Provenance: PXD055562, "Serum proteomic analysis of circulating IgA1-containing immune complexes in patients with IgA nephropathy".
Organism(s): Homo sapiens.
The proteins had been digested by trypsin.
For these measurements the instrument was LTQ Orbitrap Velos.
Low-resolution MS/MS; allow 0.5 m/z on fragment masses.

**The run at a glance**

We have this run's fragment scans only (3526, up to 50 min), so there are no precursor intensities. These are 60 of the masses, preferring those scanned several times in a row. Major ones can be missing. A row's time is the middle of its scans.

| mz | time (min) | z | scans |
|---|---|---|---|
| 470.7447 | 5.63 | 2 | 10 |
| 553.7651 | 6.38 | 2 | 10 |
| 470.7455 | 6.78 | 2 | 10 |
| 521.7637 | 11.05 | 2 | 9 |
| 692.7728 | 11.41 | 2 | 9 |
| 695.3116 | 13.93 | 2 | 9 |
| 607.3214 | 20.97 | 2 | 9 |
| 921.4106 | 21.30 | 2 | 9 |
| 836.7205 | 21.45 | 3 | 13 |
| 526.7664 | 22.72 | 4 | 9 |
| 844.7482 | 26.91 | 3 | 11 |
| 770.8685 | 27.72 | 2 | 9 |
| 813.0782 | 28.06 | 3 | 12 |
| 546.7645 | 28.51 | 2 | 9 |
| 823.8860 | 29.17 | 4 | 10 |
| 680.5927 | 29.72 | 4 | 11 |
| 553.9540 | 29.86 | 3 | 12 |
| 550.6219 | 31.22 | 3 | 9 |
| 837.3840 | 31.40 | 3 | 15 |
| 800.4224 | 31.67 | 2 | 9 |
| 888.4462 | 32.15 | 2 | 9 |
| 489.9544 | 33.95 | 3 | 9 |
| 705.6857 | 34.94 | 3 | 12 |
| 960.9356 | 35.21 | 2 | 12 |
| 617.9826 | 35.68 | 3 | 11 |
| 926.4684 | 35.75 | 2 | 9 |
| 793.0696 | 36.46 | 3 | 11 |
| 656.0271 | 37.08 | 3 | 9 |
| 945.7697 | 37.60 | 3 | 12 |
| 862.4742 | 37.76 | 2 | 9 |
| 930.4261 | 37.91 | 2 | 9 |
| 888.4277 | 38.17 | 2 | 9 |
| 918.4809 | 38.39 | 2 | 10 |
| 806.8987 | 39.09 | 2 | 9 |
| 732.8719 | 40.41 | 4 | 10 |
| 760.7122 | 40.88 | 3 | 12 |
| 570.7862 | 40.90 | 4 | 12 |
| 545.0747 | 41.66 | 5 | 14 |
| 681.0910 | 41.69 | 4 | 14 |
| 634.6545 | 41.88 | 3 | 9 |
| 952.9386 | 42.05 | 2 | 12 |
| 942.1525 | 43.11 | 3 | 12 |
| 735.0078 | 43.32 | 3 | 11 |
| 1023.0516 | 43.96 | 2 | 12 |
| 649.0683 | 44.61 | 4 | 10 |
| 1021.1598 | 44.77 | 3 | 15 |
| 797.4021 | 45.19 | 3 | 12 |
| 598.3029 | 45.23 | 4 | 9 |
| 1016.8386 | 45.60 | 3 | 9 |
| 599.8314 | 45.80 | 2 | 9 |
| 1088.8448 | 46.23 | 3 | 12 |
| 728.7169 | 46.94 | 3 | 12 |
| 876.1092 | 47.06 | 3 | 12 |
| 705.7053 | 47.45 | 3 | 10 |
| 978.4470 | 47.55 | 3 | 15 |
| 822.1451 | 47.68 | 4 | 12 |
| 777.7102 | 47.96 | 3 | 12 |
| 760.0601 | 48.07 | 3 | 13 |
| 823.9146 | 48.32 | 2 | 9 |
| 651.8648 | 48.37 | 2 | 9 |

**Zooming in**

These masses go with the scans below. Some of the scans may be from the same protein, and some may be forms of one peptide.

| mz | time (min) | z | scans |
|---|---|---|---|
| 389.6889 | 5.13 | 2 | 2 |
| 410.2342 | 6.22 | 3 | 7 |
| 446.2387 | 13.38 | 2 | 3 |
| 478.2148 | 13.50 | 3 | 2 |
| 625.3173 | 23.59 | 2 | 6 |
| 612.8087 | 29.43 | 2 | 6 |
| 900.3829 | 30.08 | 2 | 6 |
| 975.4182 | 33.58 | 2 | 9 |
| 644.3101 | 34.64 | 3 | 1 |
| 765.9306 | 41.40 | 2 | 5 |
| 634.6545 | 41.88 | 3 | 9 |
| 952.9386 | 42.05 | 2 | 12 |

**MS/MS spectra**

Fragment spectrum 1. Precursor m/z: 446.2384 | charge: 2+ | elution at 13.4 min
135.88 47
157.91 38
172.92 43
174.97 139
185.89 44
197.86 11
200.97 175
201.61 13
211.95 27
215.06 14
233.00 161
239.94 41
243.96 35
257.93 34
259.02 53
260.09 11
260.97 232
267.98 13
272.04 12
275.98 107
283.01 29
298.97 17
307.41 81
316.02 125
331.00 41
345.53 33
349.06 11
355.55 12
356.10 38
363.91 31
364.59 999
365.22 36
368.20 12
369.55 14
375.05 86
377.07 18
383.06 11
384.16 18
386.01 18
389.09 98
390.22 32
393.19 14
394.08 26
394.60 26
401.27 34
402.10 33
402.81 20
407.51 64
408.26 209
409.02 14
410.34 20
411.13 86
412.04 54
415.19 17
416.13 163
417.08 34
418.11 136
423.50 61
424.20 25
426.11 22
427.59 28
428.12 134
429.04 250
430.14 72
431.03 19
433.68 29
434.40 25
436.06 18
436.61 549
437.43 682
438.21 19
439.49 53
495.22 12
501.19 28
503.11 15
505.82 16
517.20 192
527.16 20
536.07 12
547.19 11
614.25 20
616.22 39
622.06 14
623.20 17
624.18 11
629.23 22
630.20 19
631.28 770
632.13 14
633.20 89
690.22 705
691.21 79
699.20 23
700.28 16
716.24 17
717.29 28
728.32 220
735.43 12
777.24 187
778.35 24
Putative IDs:
- YPNAGLTR | 95%
Protein: Apolipoprotein(a) (LPA, P08519)
Labelled peaks:
174.97 y1
275.98 y2
389.09 y3
517.20 y5
631.28 y6
316.02 y6++
728.32 y7
364.59 y7++
260.97 b2
375.05 b3
616.22 b6
717.29 b7
614.25 y6-NH3
429.04 b4-NH3
699.20 b7-H2O
233.00 a2
418.11 a4
428.12 b4-H2O or y4-H2O
437.43 prec-H2O++
390.22 y3 isotope
430.14 b4-NH3 isotope
632.13 y6 isotope

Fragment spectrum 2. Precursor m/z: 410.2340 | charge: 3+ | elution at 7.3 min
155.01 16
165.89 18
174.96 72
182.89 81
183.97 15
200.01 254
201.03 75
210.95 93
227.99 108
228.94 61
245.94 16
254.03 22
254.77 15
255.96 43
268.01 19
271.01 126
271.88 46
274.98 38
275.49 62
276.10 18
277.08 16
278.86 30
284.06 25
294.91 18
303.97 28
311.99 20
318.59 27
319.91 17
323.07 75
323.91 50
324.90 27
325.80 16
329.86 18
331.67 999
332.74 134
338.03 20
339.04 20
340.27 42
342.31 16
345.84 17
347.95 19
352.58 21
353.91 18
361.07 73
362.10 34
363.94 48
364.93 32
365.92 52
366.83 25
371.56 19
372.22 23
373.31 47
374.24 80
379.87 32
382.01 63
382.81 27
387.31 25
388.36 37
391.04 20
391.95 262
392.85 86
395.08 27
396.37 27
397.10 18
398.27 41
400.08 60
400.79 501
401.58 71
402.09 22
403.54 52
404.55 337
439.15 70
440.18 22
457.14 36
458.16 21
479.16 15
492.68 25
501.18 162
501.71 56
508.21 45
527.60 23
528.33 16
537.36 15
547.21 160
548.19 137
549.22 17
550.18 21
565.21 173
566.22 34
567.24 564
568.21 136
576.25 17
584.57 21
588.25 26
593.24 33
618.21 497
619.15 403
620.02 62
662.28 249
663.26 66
Putative IDs:
- ARPNKPGVYAR | 98%
Protein: Apolipoprotein(a) (LPA, P08519)
Labelled peaks:
174.96 y1
508.21 y4
565.21 y5
662.28 y6
331.67 y6++
501.18 y9++
227.99 b2
439.15 b4
567.24 b5
200.01 a2
210.95 b2-NH3 or b4-H2O++
404.55 prec-H2O+++
440.18 b4 isotope
566.22 y5 isotope
568.21 b5 isotope
663.26 y6 isotope

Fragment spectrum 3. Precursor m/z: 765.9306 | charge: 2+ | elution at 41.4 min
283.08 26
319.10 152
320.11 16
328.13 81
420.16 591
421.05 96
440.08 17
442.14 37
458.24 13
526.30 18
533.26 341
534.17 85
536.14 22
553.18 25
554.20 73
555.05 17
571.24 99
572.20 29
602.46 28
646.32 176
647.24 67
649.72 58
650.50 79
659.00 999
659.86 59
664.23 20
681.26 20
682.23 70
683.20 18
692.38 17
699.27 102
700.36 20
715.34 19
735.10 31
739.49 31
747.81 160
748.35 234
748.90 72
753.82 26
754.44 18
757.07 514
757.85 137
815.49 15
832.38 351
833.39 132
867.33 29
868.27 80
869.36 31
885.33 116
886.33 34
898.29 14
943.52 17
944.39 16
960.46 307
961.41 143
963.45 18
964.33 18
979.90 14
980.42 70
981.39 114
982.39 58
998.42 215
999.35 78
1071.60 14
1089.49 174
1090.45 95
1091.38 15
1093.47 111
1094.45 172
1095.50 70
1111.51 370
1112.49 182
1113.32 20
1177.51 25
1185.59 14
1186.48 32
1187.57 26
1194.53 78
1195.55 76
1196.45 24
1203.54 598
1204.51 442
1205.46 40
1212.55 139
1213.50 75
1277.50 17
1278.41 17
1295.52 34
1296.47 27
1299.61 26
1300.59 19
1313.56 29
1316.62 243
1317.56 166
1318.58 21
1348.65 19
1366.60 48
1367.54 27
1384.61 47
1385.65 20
Putative IDs:
- SNVPKVM[Oxidation]ILITDGK | 85%
Protein: Collagen alpha-1(XII) chain (COL12A1, Q99715)
Labelled peaks:
319.10 y3
420.16 y4
533.26 y5
646.32 y6
885.33 b8
998.42 b9
1111.51 b10
1212.55 b11
1384.61 b13
283.08 b3-H2O
867.33 b8-H2O
868.27 b8-NH3
980.42 b9-H2O
981.39 b9-NH3
1093.47 b10-H2O
1094.45 b10-NH3
1194.53 b11-H2O
1366.60 b13-H2O
1299.61 a12
757.07 prec-H2O++
421.05 y4 isotope
534.17 y5 isotope
647.24 y6 isotope
869.36 b8-NH3 isotope
886.33 b8 isotope
982.39 b9-NH3 isotope
999.35 b9 isotope
1095.50 b10-NH3 isotope
1112.49 b10 isotope
1385.65 b13 isotope

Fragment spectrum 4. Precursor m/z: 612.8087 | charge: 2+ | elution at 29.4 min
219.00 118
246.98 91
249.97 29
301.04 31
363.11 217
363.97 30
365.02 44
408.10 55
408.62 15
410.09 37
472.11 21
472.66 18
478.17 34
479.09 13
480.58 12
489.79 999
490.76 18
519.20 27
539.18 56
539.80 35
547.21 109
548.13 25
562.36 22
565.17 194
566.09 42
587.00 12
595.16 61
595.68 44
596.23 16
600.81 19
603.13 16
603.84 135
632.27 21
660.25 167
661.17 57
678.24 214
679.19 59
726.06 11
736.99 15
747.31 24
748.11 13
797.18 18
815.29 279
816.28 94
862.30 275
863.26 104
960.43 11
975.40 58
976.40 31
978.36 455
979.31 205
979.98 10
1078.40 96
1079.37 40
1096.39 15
Putative IDs:
- FVYHLSDLCK | 99%
Protein: Immunoglobulin J chain (JCHAIN, P01591)
Labelled peaks:
249.97 y2
363.11 y3
478.17 y4
565.17 y5
678.24 y6
815.29 y7
408.10 y7++
978.36 y8
489.79 y8++
539.18 y9++
246.98 b2
410.09 b3
547.21 b4
660.25 b5
747.31 b6
862.30 b7
975.40 b8
1078.40 b9
219.00 a2
519.20 a4
632.27 a5
603.84 prec-H2O++
363.97 y3 isotope
479.09 y4 isotope
566.09 y5 isotope
679.19 y6 isotope
816.28 y7 isotope
863.26 b7 isotope
976.40 b8 isotope
979.31 y8 isotope
1079.37 b9 isotope

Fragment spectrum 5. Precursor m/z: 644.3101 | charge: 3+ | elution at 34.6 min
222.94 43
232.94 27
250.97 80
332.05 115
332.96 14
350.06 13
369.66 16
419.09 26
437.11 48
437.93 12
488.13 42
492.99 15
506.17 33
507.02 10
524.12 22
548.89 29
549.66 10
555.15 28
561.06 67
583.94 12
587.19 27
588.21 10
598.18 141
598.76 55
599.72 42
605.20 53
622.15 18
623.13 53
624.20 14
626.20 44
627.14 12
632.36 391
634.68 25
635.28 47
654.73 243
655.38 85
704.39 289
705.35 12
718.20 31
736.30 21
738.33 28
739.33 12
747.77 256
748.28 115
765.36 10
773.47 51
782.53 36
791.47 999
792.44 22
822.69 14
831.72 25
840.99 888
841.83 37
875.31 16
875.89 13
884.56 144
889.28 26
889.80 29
Putative IDs:
- YSVSSVLPGCAEPWNHGK | 99%
Protein: Immunoglobulin heavy constant alpha 1 (IGHA1, P01876)
Labelled peaks:
738.33 y6
598.18 y11++
654.73 y12++
704.39 y13++
747.77 y14++
791.47 y15++
840.99 y16++
884.56 y17++
250.97 b2
524.12 b5
736.30 b7
232.94 b2-H2O
332.05 b3-H2O
419.09 b4-H2O
506.17 b5-H2O
605.20 b6-H2O
718.20 b7-H2O
222.94 a2
507.02 b5-H2O isotope
739.33 y6 isotope

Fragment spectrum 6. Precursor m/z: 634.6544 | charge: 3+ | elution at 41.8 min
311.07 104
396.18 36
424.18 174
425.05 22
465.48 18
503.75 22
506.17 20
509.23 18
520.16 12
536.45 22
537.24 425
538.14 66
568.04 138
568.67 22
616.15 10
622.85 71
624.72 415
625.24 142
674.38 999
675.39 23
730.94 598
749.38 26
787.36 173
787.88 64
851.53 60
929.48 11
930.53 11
Putative IDs:
- EAQLLVIENEVCNHYK | 90%
Protein: Apolipoprotein(a) (LPA, P08519)
Labelled peaks:
503.75 y8++
624.72 y10++
674.38 y11++
730.94 y12++
787.36 y13++
851.53 y14++
311.07 b3-H2O
424.18 b4-H2O
537.24 b5-H2O
749.38 b7-H2O
568.04 y14+++ or y9++
425.05 b4-H2O isotope
538.14 b5-H2O isotope

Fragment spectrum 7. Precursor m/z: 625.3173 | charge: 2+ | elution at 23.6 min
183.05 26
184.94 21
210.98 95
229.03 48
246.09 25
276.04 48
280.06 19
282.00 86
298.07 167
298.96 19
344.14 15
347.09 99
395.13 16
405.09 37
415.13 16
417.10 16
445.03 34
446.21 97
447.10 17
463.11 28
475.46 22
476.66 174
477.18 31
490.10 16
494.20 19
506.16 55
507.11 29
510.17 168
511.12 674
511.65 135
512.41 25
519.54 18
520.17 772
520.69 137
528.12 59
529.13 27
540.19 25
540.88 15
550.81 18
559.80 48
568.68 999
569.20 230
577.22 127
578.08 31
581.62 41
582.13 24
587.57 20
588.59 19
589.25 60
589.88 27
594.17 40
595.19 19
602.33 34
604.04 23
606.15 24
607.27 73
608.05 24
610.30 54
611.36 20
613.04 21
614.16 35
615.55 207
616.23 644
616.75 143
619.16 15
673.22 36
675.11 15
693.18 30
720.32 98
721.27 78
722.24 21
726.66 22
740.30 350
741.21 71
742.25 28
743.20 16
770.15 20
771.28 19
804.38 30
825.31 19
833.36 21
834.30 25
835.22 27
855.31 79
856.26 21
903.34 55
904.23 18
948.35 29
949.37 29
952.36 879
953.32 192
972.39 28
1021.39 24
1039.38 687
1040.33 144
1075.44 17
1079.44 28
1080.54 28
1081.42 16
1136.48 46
Putative IDs:
- LPSPDYMVTAR | 99%
Protein: Apolipoprotein(a) (LPA, P08519)
Labelled peaks:
246.09 y2
347.09 y3
446.21 y4
577.22 y5
740.30 y6
855.31 y7
952.36 y8
476.66 y8++
1039.38 y9
520.17 y9++
1136.48 y10
568.68 y10++
210.98 b2
298.07 b3
510.17 b5
673.22 b6
804.38 b7
903.34 b8
1075.44 b10
229.03 y2-NH3
1021.39 y9-H2O
511.12 y9-H2O++
183.05 a2
616.23 prec-H2O++
447.10 y4 isotope
578.08 y5 isotope
741.21 y6 isotope
856.26 y7 isotope
904.23 b8 isotope
953.32 y8 isotope
1040.33 y9 isotope

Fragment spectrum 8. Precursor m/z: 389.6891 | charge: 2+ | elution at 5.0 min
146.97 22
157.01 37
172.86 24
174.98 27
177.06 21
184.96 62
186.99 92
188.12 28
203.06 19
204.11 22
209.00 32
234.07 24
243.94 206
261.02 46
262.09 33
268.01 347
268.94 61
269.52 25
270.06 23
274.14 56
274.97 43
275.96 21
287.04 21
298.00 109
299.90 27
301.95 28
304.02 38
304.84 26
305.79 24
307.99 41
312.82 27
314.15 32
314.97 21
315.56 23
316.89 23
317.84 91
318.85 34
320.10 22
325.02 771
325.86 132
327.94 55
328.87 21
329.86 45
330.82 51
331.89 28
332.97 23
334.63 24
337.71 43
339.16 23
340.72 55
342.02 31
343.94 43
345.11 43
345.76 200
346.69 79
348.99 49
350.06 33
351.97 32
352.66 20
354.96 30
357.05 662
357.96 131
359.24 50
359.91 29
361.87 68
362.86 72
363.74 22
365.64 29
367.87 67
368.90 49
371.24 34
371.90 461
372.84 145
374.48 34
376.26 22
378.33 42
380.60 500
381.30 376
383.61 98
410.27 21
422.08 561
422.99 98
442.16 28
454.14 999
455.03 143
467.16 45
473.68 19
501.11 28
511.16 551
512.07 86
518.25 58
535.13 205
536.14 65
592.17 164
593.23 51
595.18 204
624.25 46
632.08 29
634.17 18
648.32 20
Putative IDs:
- WGIGCSR | 98%
Protein: Complement C1r subcomponent (C1R, P00736)
Labelled peaks:
174.98 y1
422.08 y4
535.13 y5
268.01 y5++
592.17 y6
243.94 b2
357.05 b3
380.60 prec-H2O++
357.96 b3 isotope
422.99 y4 isotope
536.14 y5 isotope
593.23 y6 isotope

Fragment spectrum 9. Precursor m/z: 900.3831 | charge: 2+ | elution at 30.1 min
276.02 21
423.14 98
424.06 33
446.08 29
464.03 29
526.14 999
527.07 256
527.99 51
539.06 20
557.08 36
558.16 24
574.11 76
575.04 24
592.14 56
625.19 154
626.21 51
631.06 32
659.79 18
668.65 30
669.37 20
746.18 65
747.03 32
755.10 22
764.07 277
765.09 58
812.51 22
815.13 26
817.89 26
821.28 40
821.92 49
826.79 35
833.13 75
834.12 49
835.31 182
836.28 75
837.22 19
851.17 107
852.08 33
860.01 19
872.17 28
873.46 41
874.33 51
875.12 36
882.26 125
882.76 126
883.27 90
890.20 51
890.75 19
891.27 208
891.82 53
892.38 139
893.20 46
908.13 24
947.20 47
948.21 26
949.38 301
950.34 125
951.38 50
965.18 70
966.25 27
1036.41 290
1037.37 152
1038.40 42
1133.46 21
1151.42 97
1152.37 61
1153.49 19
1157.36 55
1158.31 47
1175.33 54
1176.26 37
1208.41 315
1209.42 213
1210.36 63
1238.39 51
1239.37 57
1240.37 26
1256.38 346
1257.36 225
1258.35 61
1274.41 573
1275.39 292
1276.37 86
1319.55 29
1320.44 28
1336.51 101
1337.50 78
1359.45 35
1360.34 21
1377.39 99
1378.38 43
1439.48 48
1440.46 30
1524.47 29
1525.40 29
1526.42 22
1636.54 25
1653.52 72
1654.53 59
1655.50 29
Putative IDs:
- GTDSCQGDSGGPLVCFEK | 99%
Protein: Apolipoprotein(a) (LPA, P08519) (or a close relative)
Labelled peaks:
276.02 y2
423.14 y3
526.14 y4
625.19 y5
835.31 y7
892.38 y8
949.38 y9
1036.41 y10
1151.42 y11
1208.41 y12
1336.51 y13
1439.48 y14
821.28 y16++
464.03 b5
592.14 b6
764.07 b8
851.17 b9
908.13 b10
965.18 b11
1175.33 b13
1274.41 b14
1377.39 b15
1524.47 b16
1653.52 b17
874.33 y8-H2O
1133.46 y11-H2O
1319.55 y13-NH3
446.08 b5-H2O
574.11 b6-H2O
631.06 b7-H2O
746.18 b8-H2O
833.13 b9-H2O
890.20 b10-H2O
947.20 b11-H2O
1157.36 b13-H2O
1256.38 b14-H2O
1359.45 b15-H2O
1636.54 b17-NH3
424.06 y3 isotope
527.07 y4 isotope
626.21 y5 isotope
765.09 b8 isotope
836.28 y7 isotope
852.08 b9 isotope
893.20 y8 isotope
950.34 y9 isotope
966.25 b11 isotope
1037.37 y10 isotope
1152.37 y11 isotope
1176.26 b13 isotope
1209.42 y12 isotope
1275.39 b14 isotope
1320.44 y13-NH3 isotope
1337.50 y13 isotope
1378.38 b15 isotope
1440.46 y14 isotope
1525.40 b16 isotope
1654.53 b17 isotope

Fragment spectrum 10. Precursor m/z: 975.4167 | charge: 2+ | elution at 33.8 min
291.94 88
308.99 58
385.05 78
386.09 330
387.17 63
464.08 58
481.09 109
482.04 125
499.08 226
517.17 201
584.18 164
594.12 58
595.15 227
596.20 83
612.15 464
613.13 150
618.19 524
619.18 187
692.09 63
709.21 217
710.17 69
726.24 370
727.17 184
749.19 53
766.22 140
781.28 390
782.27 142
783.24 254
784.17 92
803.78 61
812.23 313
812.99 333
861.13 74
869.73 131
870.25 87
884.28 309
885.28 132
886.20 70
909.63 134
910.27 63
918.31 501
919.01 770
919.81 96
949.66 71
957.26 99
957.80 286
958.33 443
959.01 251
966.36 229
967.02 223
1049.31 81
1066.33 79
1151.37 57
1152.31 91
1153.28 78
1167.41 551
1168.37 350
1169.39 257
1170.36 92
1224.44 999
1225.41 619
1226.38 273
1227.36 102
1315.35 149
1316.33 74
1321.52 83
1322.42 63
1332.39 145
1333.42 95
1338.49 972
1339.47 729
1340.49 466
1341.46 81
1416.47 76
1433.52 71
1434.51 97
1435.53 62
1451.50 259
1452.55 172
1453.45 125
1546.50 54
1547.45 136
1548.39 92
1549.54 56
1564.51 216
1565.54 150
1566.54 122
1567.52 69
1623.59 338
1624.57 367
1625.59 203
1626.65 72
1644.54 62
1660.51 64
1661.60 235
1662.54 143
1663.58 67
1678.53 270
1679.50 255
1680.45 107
Putative IDs:
- NPDGDINGPWCYTMNPR | 99%
Protein: Apolipoprotein(a) (LPA, P08519)
Labelled peaks:
386.09 y3
517.17 y4
618.19 y5
781.28 y6
884.28 y7
1167.41 y9
1224.44 y10
1338.49 y11
1451.50 y12
1566.54 y13
1623.59 y14
812.23 y14++
869.73 y15++
918.31 y16++
499.08 b5
612.15 b6
726.24 b7
783.24 b8
1066.33 b10
1169.39 b11
1332.39 b12
1564.51 b14
1678.53 b15
1434.51 y12-NH3
308.99 b3-H2O
481.09 b5-H2O
482.04 b5-NH3
594.12 b6-H2O
595.15 b6-NH3
709.21 b7-NH3
766.22 b8-NH3
1049.31 b10-NH3
1151.37 b11-H2O
1152.31 b11-NH3
1315.35 b12-NH3
1416.47 b13-NH3
1546.50 b14-H2O
1547.45 b14-NH3
1660.51 b15-H2O
1661.60 b15-NH3
584.18 a6 or y9++
966.36 prec-H2O++
387.17 y3 isotope
596.20 b6-NH3 isotope
613.13 b6 isotope
619.18 y5 isotope
710.17 b7-NH3 isotope
727.17 b7 isotope
782.27 y6 isotope
784.17 b8 isotope
885.28 y7 isotope
1153.28 b11-NH3 isotope
1168.37 y9 isotope
1170.36 b11 isotope
1225.41 y10 isotope
1316.33 b12-NH3 isotope
1333.42 b12 isotope
1339.47 y11 isotope
1435.53 y12-NH3 isotope
1452.55 y12 isotope
1548.39 b14-NH3 isotope
1565.54 b14 isotope
1567.52 y13 isotope
1624.57 y14 isotope
1662.54 b15-NH3 isotope
1679.50 b15 isotope

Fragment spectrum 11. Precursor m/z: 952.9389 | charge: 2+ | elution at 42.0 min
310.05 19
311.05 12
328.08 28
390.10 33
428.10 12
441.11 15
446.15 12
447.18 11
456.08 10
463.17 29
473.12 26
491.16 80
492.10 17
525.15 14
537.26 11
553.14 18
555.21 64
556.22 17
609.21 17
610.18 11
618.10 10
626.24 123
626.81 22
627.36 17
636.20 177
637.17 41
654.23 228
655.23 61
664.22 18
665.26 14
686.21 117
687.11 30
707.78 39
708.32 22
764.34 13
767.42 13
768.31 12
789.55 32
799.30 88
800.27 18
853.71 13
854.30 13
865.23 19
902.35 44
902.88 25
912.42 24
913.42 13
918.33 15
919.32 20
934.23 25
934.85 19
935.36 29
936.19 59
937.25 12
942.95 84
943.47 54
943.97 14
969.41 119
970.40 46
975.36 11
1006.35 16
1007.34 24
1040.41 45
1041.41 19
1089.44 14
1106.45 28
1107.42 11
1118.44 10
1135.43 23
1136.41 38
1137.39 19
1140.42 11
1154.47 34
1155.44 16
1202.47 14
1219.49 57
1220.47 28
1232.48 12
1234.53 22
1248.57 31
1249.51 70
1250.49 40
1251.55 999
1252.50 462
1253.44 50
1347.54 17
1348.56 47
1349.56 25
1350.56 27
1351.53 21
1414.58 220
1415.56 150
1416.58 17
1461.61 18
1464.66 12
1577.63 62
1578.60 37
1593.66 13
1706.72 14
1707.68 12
Putative IDs:
- TPEYYPNAGLIMNYCR | 99%
Protein: Apolipoprotein(a) (LPA, P08519)
Labelled peaks:
555.21 y4
686.21 y5
799.30 y6
912.42 y7
969.41 y8
1040.41 y9
1154.47 y10
1251.55 y11
1414.58 y12
707.78 y12++
1577.63 y13
789.55 y13++
902.35 y15++
328.08 b3
491.16 b4
654.23 b5
1106.45 b10
1219.49 b11
1350.56 b12
1136.41 y10-H2O
1234.53 y11-NH3
473.12 b4-H2O
636.20 b5-H2O
463.17 a4
626.24 a5 or y11++
492.10 b4 isotope
556.22 y4 isotope
655.23 b5 isotope
687.11 y5 isotope
800.27 y6 isotope
913.42 y7 isotope
970.40 y8 isotope
1041.41 y9 isotope
1107.42 b10 isotope
1137.39 y10-H2O isotope
1155.44 y10 isotope
1220.47 b11 isotope
1252.50 y11 isotope
1351.53 b12 isotope
1415.56 y12 isotope
1578.60 y13 isotope

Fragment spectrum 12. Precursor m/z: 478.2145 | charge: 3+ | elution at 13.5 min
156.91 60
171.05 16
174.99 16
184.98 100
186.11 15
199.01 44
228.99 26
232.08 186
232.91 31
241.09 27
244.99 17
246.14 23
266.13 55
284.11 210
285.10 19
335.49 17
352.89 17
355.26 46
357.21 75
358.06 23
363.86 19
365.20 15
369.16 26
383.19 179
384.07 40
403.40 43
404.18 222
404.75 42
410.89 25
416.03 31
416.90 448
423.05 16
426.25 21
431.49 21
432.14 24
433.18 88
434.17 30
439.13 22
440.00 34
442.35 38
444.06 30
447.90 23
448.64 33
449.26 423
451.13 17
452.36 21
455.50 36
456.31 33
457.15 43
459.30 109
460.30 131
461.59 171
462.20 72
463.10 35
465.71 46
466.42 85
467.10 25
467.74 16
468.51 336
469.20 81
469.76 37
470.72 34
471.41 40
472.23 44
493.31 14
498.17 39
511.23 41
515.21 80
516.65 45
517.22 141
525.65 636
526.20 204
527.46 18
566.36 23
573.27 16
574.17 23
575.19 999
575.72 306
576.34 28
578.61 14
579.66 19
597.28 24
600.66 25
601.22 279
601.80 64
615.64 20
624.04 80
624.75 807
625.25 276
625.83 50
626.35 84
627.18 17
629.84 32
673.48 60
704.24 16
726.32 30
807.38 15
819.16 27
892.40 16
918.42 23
Putative IDs:
- SPVVQDCYHGDGR | 99%
Protein: Apolipoprotein(a) (LPA, P08519)
Labelled peaks:
232.08 y2
404.18 y4
704.24 y6
461.59 y8++
525.65 y9++
575.19 y10++
624.75 y11++
416.90 y11+++
449.26 y12+++
184.98 b2
284.11 b3
383.19 b4
511.23 b5
515.21 b9++
601.22 b11++
266.13 b3-H2O
384.07 b4 isotope

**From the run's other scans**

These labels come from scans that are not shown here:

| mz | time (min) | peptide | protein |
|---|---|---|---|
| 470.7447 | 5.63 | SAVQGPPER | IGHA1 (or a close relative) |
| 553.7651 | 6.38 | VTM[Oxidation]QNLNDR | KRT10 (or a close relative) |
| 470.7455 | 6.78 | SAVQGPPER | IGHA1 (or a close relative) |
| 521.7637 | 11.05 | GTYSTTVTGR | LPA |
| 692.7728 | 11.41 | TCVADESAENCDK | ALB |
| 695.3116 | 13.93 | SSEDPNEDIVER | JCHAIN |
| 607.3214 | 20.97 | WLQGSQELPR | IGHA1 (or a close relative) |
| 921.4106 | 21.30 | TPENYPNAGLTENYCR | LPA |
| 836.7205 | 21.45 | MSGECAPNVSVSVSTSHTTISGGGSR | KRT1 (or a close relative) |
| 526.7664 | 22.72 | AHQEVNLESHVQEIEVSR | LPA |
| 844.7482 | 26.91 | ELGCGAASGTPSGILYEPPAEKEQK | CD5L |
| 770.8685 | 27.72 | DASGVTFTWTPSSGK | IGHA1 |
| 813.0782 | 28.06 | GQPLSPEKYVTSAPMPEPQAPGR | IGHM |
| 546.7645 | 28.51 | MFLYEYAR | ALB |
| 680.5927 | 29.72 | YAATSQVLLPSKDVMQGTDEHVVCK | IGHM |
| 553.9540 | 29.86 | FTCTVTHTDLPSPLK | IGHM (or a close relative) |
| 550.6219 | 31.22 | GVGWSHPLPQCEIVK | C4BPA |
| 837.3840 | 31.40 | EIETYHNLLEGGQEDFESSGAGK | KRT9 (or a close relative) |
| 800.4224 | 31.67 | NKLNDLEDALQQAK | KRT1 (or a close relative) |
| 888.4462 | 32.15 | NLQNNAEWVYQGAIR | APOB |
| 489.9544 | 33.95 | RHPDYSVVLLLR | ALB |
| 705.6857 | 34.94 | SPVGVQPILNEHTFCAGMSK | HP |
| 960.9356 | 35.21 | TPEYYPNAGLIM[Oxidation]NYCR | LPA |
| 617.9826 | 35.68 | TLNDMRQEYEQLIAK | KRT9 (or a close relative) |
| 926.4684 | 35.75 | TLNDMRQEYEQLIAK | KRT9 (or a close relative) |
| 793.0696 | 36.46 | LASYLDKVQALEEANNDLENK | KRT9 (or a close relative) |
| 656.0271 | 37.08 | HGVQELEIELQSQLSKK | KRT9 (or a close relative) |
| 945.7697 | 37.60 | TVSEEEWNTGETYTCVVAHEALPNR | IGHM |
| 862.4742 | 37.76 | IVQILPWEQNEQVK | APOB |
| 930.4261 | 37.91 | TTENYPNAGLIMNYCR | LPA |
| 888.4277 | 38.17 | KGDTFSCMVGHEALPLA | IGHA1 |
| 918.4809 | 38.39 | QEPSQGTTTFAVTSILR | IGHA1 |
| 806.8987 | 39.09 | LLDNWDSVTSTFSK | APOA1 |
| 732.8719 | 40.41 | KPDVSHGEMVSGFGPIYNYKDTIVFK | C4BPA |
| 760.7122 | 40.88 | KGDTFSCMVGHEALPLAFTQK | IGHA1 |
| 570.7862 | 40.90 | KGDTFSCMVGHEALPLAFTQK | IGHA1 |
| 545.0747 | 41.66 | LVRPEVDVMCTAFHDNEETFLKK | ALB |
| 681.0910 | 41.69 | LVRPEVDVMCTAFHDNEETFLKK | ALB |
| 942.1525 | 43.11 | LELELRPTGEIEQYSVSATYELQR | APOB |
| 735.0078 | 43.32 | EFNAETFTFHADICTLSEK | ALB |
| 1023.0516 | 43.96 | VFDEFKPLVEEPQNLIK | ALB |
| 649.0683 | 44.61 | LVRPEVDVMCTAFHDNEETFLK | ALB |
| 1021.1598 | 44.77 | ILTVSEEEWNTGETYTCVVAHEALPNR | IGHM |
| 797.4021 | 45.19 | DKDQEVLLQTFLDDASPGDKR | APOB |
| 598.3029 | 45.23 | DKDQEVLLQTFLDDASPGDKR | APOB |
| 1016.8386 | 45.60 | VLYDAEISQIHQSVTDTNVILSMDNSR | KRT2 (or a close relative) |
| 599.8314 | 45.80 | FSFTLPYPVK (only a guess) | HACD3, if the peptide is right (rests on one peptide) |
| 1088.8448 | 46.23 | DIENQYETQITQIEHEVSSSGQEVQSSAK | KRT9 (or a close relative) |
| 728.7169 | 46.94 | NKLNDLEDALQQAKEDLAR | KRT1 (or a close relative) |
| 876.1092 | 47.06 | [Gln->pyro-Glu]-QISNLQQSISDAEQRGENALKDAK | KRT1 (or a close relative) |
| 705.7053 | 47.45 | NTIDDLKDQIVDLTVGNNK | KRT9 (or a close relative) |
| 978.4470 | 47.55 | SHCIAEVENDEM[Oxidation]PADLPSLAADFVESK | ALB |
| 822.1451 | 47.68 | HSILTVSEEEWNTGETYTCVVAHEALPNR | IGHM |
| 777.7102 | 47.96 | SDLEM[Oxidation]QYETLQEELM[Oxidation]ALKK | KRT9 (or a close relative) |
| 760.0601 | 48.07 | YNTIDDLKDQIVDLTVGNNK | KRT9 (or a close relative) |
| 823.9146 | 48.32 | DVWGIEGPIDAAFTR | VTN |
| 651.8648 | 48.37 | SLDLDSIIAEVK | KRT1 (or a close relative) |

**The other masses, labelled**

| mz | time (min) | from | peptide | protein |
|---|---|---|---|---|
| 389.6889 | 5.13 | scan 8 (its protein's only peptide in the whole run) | WGIGCSR | C1R (rests on one peptide) |
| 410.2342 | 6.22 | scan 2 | ARPNKPGVYAR | LPA |
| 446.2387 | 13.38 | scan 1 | YPNAGLTR | LPA |
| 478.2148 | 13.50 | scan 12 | SPVVQDCYHGDGR | LPA |
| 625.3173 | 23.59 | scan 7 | LPSPDYMVTAR | LPA |
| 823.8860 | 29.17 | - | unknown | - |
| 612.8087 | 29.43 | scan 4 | FVYHLSDLCK | JCHAIN |
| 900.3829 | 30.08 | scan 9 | GTDSCQGDSGGPLVCFEK | LPA (or a close relative) |
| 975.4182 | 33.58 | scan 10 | NPDGDINGPWCYTMNPR | LPA |
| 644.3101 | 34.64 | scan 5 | YSVSSVLPGCAEPWNHGK | IGHA1 |
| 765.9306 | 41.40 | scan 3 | SNVPKVM[Oxidation]ILITDGK | COL12A1 |
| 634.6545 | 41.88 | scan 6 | EAQLLVIENEVCNHYK | LPA |
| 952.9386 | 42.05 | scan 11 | TPEYYPNAGLIMNYCR | LPA |

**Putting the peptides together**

- Scans 1, 2, 6, 7, 9, 10, 11 and 12: 8 peptides of Apolipoprotein(a) (LPA, P08519). These scans cover residues 177-192, 1093-1100, 1496-1508, 1772-1788, 1925-1935, 1957-1972, 1982-1999 and 2015-2025 of its 2040 residues. 1 of the peptides could also come from a close relative.